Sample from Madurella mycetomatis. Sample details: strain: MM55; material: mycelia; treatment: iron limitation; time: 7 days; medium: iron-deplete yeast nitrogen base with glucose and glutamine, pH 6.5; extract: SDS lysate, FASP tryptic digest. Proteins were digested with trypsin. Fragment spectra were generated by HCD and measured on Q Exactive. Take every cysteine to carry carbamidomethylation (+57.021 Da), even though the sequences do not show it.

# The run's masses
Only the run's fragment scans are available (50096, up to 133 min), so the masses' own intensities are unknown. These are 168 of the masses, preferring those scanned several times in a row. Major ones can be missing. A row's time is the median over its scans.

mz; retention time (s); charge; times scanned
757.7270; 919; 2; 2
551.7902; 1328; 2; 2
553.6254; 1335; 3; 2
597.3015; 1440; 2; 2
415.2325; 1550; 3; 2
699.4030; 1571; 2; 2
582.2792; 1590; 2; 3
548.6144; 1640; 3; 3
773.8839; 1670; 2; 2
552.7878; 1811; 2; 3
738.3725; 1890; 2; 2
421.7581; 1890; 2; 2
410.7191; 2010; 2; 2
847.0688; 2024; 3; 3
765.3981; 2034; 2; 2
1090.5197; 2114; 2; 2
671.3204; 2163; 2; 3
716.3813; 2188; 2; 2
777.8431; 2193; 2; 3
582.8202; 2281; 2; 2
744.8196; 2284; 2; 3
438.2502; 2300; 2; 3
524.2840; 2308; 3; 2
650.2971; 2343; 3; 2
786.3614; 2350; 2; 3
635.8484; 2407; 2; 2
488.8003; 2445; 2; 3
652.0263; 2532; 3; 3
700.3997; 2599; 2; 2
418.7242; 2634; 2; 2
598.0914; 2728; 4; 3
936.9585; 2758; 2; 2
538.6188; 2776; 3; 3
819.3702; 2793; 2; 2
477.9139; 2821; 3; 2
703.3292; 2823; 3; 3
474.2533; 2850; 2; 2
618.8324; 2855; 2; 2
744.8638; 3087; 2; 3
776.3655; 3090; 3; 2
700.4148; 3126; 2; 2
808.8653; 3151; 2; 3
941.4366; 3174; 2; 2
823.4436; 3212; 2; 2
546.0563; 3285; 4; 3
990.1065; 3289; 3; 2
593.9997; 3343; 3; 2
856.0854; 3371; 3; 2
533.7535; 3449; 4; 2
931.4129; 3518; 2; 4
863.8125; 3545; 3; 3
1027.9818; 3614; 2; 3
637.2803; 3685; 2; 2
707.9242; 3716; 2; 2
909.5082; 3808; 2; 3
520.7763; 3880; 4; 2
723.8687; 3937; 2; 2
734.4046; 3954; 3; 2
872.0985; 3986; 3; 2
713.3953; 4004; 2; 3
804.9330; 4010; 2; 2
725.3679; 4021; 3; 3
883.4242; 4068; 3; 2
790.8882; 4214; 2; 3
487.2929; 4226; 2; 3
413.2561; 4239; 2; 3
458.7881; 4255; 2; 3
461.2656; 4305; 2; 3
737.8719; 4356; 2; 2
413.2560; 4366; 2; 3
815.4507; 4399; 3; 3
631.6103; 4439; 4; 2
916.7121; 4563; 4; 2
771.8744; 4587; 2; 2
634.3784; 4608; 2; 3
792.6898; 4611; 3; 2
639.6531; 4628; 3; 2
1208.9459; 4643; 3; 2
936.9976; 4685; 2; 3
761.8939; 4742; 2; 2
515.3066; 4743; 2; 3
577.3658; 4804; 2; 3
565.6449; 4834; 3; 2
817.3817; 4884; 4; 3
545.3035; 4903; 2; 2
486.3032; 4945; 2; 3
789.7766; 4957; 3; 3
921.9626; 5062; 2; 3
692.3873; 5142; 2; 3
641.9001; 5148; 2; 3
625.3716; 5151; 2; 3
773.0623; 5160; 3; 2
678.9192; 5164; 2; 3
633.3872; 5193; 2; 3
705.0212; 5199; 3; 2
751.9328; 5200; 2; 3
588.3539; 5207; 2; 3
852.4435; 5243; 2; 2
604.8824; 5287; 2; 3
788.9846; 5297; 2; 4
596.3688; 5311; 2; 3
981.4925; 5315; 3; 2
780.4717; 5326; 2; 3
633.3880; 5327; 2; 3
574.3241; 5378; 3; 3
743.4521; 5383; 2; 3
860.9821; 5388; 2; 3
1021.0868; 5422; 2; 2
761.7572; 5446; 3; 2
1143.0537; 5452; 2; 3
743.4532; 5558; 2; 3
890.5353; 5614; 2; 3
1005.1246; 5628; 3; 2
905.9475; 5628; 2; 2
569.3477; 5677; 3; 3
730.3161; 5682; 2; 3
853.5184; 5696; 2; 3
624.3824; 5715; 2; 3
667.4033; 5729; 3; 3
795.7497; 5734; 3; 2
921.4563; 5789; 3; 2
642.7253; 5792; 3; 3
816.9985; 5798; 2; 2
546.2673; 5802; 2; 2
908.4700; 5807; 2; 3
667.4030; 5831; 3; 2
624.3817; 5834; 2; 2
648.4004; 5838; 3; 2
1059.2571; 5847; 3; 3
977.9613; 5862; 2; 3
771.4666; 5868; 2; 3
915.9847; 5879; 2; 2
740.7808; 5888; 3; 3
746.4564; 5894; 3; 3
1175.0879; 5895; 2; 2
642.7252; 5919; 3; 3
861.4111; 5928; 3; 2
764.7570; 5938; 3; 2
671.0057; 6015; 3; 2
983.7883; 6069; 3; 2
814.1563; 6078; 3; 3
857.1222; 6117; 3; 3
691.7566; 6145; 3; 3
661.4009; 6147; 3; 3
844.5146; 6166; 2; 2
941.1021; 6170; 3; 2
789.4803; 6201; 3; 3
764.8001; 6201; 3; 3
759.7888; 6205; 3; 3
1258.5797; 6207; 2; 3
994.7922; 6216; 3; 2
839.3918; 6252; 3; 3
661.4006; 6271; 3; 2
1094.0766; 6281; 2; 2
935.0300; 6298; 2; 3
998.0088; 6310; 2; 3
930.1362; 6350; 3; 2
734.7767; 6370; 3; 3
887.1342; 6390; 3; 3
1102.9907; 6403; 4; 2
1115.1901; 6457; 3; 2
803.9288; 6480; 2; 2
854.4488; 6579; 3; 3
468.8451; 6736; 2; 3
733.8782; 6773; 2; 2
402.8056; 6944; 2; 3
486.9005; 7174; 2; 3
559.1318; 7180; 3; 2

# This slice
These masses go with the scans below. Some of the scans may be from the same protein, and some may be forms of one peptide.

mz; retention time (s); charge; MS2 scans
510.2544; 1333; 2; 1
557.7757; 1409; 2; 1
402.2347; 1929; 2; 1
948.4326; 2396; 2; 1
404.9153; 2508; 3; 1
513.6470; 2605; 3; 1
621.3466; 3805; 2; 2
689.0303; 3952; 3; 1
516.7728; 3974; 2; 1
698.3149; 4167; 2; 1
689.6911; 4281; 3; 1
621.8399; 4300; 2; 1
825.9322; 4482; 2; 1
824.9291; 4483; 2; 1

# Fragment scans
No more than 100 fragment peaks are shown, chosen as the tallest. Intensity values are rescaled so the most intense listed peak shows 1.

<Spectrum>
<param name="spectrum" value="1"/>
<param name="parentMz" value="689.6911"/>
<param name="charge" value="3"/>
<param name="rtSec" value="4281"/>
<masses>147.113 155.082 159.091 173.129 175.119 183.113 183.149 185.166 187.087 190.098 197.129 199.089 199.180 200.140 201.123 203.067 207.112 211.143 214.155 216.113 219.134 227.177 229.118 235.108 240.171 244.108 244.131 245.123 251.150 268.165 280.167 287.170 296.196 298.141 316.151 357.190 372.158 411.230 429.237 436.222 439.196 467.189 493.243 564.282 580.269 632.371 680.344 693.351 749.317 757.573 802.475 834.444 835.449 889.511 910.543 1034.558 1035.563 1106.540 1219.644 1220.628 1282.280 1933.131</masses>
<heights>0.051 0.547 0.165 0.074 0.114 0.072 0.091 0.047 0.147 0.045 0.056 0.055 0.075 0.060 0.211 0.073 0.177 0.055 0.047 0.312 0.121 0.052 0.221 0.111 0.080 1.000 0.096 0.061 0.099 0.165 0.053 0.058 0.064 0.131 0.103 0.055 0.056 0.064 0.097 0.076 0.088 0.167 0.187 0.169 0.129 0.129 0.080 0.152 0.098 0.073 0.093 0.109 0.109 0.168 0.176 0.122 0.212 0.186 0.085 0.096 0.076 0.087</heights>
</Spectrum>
First choice: GPLLN[+0.9840]DVHLLNDSLAGMGTK as its M+1 isotope
Assignment confidence: 80%
Other candidates: GPLLNDVHLLN[+0.9840]DSLAGMGTK as its M+1 isotope (10%)
From: Annexin (MMYC01_200170, A0A150AS49)
Peak identities, assuming the first:
mz,ion
147.113,y1
436.222,y4
493.243,y5
564.282,y6
1106.540,y11
1219.644,y12
155.082,b2
268.165,b3
287.170,y3-H2O
693.351,b7-NH3
240.171,a3
298.141,int DSL-H2O
316.151,int DSL
467.189,int N[+0.9840]DVH

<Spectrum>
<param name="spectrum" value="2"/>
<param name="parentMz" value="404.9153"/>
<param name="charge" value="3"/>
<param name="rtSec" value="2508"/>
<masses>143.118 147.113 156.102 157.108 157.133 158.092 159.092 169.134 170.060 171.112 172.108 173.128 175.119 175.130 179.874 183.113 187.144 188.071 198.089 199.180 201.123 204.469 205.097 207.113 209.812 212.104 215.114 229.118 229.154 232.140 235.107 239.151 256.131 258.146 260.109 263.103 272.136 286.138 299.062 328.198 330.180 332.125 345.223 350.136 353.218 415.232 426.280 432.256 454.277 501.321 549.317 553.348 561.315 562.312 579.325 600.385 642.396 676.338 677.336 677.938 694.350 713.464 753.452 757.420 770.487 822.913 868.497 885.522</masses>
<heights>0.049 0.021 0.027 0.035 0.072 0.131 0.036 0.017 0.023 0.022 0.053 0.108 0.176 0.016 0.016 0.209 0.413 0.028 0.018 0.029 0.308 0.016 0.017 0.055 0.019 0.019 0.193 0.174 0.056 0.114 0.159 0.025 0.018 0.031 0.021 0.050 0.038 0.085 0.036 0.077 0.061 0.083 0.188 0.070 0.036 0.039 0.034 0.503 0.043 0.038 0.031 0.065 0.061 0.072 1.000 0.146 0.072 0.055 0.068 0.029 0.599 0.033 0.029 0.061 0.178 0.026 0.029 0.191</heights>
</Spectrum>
First choice: TLLDGLVRPTK
Assignment confidence: 80%
Other candidates: -
From: Fluconazole resistance protein 1 (MMYC01_206783, A0A175W3B0), if the peptide is right
Peak identities:
mz,ion
147.113,y1
501.321,y4
600.385,y5
713.464,y6
770.487,y7
885.522,y8
753.452,y7-NH3
868.497,y8-NH3
187.144,a2
Probable second peptide in the scan: LDFSIGR (2+, m/z 404.22): y1 175.119, b2 229.118, y2 232.140, y3 345.223, y4 432.256, y5 579.325, y6 694.350

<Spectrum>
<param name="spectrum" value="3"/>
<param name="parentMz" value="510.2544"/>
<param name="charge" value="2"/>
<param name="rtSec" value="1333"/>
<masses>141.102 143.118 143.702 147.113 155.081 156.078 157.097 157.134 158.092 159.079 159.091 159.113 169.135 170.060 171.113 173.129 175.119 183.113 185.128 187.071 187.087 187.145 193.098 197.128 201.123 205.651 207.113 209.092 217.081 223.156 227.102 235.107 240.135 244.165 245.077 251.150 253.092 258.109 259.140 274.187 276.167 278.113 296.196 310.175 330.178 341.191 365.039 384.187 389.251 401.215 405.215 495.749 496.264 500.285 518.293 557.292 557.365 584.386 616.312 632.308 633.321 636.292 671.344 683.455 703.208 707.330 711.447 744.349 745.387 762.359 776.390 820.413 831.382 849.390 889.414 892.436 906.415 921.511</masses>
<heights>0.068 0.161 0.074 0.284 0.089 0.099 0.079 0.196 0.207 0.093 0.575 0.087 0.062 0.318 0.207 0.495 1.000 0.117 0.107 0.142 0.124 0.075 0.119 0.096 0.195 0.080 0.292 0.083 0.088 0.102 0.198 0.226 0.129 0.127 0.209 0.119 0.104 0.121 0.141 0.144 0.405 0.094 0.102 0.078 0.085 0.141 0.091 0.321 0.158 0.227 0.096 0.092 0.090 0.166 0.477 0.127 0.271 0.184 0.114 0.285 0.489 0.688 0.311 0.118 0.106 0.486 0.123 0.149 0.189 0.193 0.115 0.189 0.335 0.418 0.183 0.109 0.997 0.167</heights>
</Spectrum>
First choice: LGSEDELTR
Assignment confidence: 99%
Other candidates: -
From: General negative regulator of transcription subunit 4 (MMYC01_200080, A0A150ASJ6)
Peak identities:
mz,ion
175.119,y1
276.167,y2
389.251,y3
518.293,y4
633.321,y5
762.359,y6
849.390,y7
906.415,y8
171.113,b2
158.092,y1-NH3
259.140,y2-NH3
500.285,y4-H2O
831.382,y7-H2O
240.135,b3-H2O
143.118,a2

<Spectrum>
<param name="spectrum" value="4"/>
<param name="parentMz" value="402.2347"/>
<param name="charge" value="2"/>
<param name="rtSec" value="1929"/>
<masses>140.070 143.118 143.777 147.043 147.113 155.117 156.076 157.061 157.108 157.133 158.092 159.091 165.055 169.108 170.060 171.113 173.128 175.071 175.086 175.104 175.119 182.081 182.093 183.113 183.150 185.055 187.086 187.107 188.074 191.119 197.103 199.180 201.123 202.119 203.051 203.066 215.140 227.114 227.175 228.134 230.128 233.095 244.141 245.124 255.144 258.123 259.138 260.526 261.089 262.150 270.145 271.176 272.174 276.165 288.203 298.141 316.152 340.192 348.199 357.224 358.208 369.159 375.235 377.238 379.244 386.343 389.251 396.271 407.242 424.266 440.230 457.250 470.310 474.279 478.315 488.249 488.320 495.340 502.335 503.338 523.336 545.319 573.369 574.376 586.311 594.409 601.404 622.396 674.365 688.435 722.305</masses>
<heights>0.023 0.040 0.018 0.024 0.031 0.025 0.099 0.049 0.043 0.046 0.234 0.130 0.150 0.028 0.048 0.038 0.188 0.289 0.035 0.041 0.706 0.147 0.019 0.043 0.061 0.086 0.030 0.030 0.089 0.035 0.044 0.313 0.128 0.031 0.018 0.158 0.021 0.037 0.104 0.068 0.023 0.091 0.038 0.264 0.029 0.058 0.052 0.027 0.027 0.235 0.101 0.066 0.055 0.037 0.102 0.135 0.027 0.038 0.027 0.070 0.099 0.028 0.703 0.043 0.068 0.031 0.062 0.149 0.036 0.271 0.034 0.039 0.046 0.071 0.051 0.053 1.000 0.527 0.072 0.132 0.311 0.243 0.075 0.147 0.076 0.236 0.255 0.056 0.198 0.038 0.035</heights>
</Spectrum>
First choice: DSLLISR
Assignment confidence: 50%
Other candidates: DSILLSR (50%)
From: Annexin (MMYC01_200170, A0A150AS49)
Peak identities, assuming the first:
mz,ion
175.119,y1
262.150,y2
375.235,y3
488.320,y4
601.404,y5
688.435,y6
203.066,b2
316.152,b3
157.108,y1-H2O
158.092,y1-NH3
244.141,y2-H2O
245.124,y2-NH3
357.224,y3-H2O
358.208,y3-NH3
470.310,y4-H2O
185.055,b2-H2O
298.141,b3-H2O
175.071,a2
173.128,int SL-CO
183.113,int SL-H2O
199.180,int LL-CO
201.123,int SL
227.175,int LL

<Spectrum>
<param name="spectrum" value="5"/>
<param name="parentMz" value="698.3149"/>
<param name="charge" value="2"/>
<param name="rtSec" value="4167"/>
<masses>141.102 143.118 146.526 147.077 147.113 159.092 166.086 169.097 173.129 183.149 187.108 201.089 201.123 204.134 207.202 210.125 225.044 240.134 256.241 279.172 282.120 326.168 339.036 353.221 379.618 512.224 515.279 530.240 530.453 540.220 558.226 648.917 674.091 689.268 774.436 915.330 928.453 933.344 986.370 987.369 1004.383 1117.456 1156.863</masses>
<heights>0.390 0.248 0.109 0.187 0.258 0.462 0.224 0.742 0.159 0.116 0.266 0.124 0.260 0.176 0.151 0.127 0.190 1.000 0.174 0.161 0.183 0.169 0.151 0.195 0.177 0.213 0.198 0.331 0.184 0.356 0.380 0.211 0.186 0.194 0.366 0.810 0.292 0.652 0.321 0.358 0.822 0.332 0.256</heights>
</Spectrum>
First choice: EFSGHMEDALIF
Assignment confidence: 99%
Other candidates: -
From: Annexin (MMYC01_200170, A0A150AS49)
Peak identities:
mz,ion
166.086,y1
279.172,y2
558.226,b5
689.268,b6
933.344,b8
1004.383,b9
1117.456,b10
540.220,b5-H2O
915.330,b8-H2O
986.370,b9-H2O
530.240,a5
282.120,int SGH
987.369,b9-H2O isotope

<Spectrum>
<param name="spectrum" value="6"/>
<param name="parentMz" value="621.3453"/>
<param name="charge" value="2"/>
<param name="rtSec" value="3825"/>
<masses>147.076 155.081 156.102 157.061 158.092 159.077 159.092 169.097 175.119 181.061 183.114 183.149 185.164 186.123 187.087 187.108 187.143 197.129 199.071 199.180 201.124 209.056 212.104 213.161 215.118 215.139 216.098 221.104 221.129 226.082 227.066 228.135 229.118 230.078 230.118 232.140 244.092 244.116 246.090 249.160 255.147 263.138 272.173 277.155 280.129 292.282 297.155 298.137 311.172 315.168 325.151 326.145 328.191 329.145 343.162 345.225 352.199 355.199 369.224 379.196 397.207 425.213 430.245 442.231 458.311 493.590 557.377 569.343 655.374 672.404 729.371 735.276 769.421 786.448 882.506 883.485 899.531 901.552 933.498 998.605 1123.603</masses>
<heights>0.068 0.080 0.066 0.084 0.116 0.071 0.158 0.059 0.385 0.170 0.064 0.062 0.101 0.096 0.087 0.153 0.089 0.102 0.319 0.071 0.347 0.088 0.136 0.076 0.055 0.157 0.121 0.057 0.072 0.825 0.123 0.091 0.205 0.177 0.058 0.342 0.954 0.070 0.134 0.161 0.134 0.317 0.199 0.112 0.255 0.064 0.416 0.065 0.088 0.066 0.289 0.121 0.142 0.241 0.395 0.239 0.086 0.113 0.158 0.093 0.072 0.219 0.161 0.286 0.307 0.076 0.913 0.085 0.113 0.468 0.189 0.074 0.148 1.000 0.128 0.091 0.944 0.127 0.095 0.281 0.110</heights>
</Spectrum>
First choice: ENVLNDVLLGR
Assignment confidence: 99%
Other candidates: -
From: Annexin (MMYC01_200170, A0A150AS49)
Peak identities:
mz,ion
175.119,y1
232.140,y2
345.225,y3
458.311,y4
557.377,y5
672.404,y6
786.448,y7
899.531,y8
998.605,y9
244.092,b2
343.162,b3
158.092,y1-NH3
655.374,y6-NH3
769.421,y7-NH3
882.506,y8-NH3
226.082,b2-H2O
227.066,b2-NH3
325.151,b3-H2O
216.098,a2
315.168,a3
185.164,int VL-CO
213.161,int VL
228.135,int LN
230.078,int ND
329.145,int NDV
442.231,int VLND

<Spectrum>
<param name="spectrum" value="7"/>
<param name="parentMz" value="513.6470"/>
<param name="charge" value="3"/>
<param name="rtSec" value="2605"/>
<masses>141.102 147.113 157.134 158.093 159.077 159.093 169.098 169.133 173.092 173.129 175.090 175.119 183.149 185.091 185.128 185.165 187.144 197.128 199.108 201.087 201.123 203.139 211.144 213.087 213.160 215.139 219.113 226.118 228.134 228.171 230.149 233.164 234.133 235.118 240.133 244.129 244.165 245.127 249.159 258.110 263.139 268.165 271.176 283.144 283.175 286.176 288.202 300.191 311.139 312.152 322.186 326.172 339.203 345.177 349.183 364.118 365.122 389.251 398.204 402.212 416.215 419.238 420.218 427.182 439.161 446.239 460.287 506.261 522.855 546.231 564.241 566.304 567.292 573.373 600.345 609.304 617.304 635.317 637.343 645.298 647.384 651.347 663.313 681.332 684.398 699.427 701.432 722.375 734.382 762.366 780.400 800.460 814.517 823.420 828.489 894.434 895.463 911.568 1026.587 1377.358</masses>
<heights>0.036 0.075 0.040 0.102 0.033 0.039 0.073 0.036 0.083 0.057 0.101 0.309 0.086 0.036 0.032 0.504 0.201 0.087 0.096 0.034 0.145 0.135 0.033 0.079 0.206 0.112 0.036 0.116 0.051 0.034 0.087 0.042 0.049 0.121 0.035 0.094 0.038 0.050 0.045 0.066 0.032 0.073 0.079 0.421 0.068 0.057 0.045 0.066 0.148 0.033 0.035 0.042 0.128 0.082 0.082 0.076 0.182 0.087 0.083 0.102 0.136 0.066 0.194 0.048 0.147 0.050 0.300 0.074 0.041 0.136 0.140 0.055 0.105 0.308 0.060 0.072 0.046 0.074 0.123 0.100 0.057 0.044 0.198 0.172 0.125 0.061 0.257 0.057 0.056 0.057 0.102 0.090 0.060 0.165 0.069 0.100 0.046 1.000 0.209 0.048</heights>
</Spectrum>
First choice: VLATKDPLQIATIR
Assignment confidence: 99%
Other candidates: -
From: Annexin (MMYC01_200170, A0A150AS49)
Peak identities:
mz,ion
175.119,y1
288.202,y2
389.251,y3
460.287,y4
573.373,y5
701.432,y6
814.517,y7
911.568,y8
1026.587,y9
213.160,b2
158.093,y1-NH3
271.176,y2-NH3
684.398,y6-NH3
185.165,a2
268.165,int LAT-H2O
286.176,int LAT
326.172,int DPL
339.203,int PLQ
345.177,int TKD
416.215,int ATKD
Probable second peptide in the scan: HPDVDVVVNFASSR (3+, m/z 514.60): b2 235.118, y3 349.183, y4 420.218, b5 564.241, y5 567.292, b6 663.313, y6 681.332, y7 780.400

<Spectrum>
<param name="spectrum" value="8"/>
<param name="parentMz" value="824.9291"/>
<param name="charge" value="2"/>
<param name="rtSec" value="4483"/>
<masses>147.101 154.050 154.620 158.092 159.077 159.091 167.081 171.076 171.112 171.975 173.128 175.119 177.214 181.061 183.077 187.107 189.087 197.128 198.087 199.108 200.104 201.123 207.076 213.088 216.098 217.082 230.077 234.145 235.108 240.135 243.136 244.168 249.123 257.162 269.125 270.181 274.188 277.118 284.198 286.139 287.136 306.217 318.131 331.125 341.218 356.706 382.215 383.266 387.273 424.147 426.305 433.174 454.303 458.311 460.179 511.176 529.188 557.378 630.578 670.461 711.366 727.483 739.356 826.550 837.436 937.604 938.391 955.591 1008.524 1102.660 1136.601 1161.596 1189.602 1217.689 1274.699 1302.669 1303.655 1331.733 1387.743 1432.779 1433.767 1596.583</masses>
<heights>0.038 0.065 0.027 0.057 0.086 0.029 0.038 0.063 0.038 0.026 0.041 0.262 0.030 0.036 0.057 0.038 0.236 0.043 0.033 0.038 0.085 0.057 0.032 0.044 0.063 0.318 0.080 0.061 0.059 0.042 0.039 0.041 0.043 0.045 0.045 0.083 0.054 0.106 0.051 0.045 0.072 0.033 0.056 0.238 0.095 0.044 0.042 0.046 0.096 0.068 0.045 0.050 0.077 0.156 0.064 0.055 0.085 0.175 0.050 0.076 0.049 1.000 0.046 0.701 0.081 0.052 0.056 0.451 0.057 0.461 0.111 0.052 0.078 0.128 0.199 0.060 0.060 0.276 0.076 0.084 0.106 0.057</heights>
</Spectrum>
First choice: SETGGDFEVGLVALVR
Assignment confidence: 99%
Other candidates: -
From: Annexin (MMYC01_200170, A0A150AS49)
Peak identities:
mz,ion
175.119,y1
274.188,y2
387.273,y3
458.311,y4
557.378,y5
670.461,y6
727.483,y7
826.550,y8
955.591,y9
1102.660,y10
1217.689,y11
1331.733,y13
1432.779,y14
217.082,b2
318.131,b3
158.092,y1-NH3
257.162,y2-NH3
529.188,b6-H2O
189.087,a2
159.077,int TG
171.112,int GL
198.087,int TGG-H2O
216.098,int TGG
230.077,int GGD
249.123,int FE-CO
270.181,int VGL
277.118,int FE
284.198,int LVA
286.139,int EVG
331.125,int TGGD
341.218,int GLVA
383.266,int VALV

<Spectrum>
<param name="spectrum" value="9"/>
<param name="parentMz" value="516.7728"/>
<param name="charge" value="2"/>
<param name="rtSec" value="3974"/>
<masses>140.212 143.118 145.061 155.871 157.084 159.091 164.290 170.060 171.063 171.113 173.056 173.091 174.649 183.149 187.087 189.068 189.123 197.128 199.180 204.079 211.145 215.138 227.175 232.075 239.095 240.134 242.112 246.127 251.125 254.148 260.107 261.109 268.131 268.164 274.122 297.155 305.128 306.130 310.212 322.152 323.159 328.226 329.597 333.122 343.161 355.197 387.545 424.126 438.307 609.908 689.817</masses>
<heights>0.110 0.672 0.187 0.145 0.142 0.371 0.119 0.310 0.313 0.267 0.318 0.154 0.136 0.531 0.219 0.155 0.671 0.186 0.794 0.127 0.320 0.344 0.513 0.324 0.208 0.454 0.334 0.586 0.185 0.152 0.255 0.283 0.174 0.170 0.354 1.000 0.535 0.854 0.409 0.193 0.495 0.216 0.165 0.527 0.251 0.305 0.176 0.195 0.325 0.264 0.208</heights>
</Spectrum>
First choice: LLTACIGDGL
Assignment confidence: 45%
Other candidates: -
From: Annexin (MMYC01_200170, A0A150AS49), if the peptide is right
Peak identities:
mz,ion
189.123,y2
227.175,b2
328.226,b3
171.113,y2-H2O
343.161,y4-H2O
310.212,b3-H2O
199.180,a2

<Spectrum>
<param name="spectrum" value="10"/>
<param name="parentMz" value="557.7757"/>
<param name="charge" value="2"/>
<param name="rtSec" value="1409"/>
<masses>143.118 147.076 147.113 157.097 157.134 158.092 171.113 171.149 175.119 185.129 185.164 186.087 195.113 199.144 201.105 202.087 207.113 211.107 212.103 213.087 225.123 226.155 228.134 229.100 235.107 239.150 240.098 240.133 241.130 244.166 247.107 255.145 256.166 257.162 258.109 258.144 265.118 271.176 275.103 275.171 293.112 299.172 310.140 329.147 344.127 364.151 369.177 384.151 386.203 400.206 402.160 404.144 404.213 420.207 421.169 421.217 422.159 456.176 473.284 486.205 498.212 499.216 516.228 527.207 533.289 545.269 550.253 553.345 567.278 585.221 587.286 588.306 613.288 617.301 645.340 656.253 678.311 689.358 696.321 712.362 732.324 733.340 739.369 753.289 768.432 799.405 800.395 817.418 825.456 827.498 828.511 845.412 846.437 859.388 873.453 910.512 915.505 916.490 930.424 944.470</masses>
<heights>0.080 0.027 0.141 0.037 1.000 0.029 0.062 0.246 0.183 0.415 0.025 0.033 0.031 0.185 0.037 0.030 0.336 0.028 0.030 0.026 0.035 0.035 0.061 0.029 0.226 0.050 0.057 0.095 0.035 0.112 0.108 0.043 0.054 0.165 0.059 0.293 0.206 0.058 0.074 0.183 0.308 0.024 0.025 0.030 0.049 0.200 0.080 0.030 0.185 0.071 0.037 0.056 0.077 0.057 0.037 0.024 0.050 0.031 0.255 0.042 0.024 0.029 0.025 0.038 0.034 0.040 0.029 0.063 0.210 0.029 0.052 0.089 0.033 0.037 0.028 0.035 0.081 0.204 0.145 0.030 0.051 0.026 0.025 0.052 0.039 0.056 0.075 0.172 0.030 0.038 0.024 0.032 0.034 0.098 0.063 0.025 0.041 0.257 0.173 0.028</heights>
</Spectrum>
First choice: AIAYEYEQK
Assignment confidence: 99%
Other candidates: -
From: Annexin (MMYC01_200170, A0A150AS49)
Peak identities:
mz,ion
147.113,y1
275.171,y2
404.213,y3
567.278,y4
696.321,y5
859.388,y6
930.424,y7
185.129,b2
256.166,b3
257.162,y2-H2O
258.144,y2-NH3
386.203,y3-H2O
550.253,y4-NH3
678.311,y5-H2O
157.134,a2
364.151,int AYE
404.144,int EYE-H2O
421.169,int YEQ
422.159,int EYE
456.176,int YEY
585.221,int YEYE

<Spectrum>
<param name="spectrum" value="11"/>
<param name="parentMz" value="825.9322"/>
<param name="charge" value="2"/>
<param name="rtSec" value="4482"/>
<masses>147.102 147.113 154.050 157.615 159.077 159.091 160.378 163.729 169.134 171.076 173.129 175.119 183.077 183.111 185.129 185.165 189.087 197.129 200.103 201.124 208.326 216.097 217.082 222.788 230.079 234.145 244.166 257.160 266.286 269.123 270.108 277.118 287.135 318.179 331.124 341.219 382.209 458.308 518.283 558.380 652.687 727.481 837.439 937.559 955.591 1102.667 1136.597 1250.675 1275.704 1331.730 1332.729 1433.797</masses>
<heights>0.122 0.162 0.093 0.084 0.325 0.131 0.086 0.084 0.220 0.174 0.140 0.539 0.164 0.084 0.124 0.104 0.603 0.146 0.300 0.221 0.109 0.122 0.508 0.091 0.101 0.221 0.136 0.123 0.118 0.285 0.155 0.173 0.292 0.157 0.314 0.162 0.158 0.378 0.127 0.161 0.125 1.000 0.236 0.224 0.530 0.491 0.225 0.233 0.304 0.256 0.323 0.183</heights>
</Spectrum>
First choice: SETGGDFEVGLVALVR as its M+2 isotope
Assignment confidence: 90%
Other candidates: -
From: Annexin (MMYC01_200170, A0A150AS49)
Peak identities:
mz,ion
175.119,y1
458.308,y4
727.481,y7
955.591,y9
1102.667,y10
1331.730,y13
217.082,b2
257.160,y2-NH3
189.087,a2
216.097,int TGG
230.079,int GGD
331.124,int TGGD
341.219,int GLVA
1332.729,y13 isotope

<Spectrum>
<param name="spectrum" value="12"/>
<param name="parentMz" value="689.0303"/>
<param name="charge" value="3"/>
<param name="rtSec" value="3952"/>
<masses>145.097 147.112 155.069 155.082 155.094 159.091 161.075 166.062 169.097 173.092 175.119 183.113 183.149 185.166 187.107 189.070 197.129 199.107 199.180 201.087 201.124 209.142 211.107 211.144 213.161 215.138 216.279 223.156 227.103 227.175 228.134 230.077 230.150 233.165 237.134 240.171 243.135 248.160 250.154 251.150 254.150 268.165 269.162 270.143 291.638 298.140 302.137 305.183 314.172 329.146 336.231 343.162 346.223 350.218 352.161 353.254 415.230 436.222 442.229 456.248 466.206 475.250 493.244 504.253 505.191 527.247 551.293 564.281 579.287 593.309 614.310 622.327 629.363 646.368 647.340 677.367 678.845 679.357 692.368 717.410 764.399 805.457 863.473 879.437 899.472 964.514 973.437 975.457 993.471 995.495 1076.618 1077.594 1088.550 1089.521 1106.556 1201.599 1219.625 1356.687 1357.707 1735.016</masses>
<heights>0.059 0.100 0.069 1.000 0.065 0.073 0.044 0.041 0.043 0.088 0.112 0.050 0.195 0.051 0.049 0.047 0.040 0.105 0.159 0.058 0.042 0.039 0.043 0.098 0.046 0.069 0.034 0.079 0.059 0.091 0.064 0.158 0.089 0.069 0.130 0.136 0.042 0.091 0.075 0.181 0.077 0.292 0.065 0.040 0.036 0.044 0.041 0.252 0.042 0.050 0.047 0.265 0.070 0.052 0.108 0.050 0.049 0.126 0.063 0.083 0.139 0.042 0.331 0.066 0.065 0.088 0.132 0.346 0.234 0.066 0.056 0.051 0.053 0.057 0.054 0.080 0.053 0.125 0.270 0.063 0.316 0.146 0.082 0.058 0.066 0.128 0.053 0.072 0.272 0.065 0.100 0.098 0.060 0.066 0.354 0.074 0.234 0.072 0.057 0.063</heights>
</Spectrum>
First choice: GPLLNDVHLLNDSLAGMGTK
Assignment confidence: 99%
Other candidates: -
From: Annexin (MMYC01_200170, A0A150AS49)
Peak identities:
mz,ion
147.112,y1
248.160,y2
305.183,y3
436.222,y4
493.244,y5
564.281,y6
677.367,y7
764.399,y8
879.437,y9
993.471,y10
1106.556,y11
1219.625,y12
1356.687,y13
678.845,y13++
899.472,y17++
155.082,b2
268.165,b3
230.150,y2-H2O
975.457,y10-H2O
1088.550,y11-H2O
1089.521,y11-NH3
250.154,b3-H2O
692.368,b7-NH3
240.171,a3
161.075,int GM-CO
183.113,int SL-H2O
183.149,int PL-CO
189.070,int GM
199.180,int LL-CO
201.124,int SL
211.144,int PL
223.156,int HL-CO
227.175,int LL
228.134,int LN
230.077,int ND
237.134,int VH
251.150,int HL
329.146,int NDV
343.162,int LND
350.218,int VHL
352.161,int DVH
442.229,int LNDV
456.248,int LLND
466.206,int NDVH

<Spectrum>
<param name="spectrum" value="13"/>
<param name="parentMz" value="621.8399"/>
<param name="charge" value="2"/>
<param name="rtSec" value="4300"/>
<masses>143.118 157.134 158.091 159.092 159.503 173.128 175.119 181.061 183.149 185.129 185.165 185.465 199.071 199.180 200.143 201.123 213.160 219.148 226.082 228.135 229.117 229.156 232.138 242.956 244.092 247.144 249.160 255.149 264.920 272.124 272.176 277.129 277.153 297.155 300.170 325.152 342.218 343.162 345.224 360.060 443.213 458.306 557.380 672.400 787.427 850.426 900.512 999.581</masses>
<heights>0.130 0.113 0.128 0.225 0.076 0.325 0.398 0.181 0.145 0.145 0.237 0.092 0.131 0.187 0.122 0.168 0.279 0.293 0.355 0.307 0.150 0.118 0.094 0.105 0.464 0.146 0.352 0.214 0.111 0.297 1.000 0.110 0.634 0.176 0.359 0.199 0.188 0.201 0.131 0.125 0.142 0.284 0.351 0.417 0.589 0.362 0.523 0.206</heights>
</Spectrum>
Compared with scan 6, the neutral mass is about 0.99 Da heavier. Shared peaks include that scan's b2, b3, y1, y2, y3, y4, y5 and y6. Moved by the same mass: that scan's y7 to 787.427, y8 to 900.512, y9 to 999.581.
First choice: ENVLN[+0.9840]DVLLGR
Assignment confidence: 99%
Other candidates: -
From: Annexin (MMYC01_200170, A0A150AS49)
Peak identities:
mz,ion
175.119,y1
232.138,y2
345.224,y3
458.306,y4
557.380,y5
672.400,y6
787.427,y7
900.512,y8
999.581,y9
244.092,b2
343.162,b3
158.091,y1-NH3
226.082,b2-H2O
325.152,b3-H2O
443.213,int VLN[+0.9840]D

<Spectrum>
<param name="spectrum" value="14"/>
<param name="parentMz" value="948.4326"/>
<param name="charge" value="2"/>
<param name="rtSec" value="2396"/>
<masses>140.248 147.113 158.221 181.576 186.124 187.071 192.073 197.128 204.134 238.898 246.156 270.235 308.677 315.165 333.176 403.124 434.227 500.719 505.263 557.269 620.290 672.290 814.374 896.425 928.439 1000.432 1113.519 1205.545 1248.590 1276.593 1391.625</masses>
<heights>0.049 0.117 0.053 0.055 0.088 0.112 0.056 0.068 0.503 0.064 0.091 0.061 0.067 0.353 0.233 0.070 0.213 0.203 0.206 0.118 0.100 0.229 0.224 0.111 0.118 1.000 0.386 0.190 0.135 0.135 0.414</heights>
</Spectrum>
First choice: ADVDRDVNDLYDATEGK
Assignment confidence: 99%
Other candidates: -
From: Annexin (MMYC01_200170, A0A150AS49)
Peak identities:
mz,ion
147.113,y1
204.134,y2
333.176,y3
434.227,y4
505.263,y5
620.290,y6
896.425,y8
187.071,b2
557.269,b5
672.290,b6
1000.432,b9
500.719,b9++
1113.519,b10
1276.593,b11
1391.625,b12
186.124,y2-H2O
315.165,y3-H2O
1248.590,a11

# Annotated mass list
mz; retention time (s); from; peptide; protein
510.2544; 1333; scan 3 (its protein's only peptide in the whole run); LGSEDELTR; General negative regulator of transcription subunit 4 (A0A150ASJ6) (rests on one peptide)
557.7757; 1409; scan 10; AIAYEYEQK; Annexin (A0A150AS49)
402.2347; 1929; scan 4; DSLLISR (I or L uncertain); Annexin (A0A150AS49)
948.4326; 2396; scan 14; ADVDRDVNDLYDATEGK; Annexin (A0A150AS49)
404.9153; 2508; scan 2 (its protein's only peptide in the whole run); TLLDGLVRPTK (uncertain); Fluconazole resistance protein 1 (A0A175W3B0), if the peptide is right (rests on one peptide)
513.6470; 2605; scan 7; VLATKDPLQIATIR; Annexin (A0A150AS49)
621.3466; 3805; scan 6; ENVLNDVLLGR; Annexin (A0A150AS49)
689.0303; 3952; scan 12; GPLLNDVHLLNDSLAGMGTK; Annexin (A0A150AS49)
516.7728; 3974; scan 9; LLTACIGDGL (only a guess); Annexin (A0A150AS49), if the peptide is right
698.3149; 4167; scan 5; EFSGHMEDALIF; Annexin (A0A150AS49)
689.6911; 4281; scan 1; GPLLN[+0.9840]DVHLLNDSLAGMGTK as its M+1 isotope (uncertain); Annexin (A0A150AS49)
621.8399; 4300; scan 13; ENVLN[+0.9840]DVLLGR; Annexin (A0A150AS49)
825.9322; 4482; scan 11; SETGGDFEVGLVALVR as its M+2 isotope; Annexin (A0A150AS49)
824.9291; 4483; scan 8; SETGGDFEVGLVALVR; Annexin (A0A150AS49)

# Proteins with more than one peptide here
- Scans 1, 4, 5, 6, 7, 8, 10, 11, 12, 13 and 14: 8 peptides of Annexin (MMYC01_200170, A0A150AS49). These scans cover residues 219-232, 249-295, 349-365, 387-395, 407-418 and 445-451 of its 501 residues. Scan 9 may belong here too.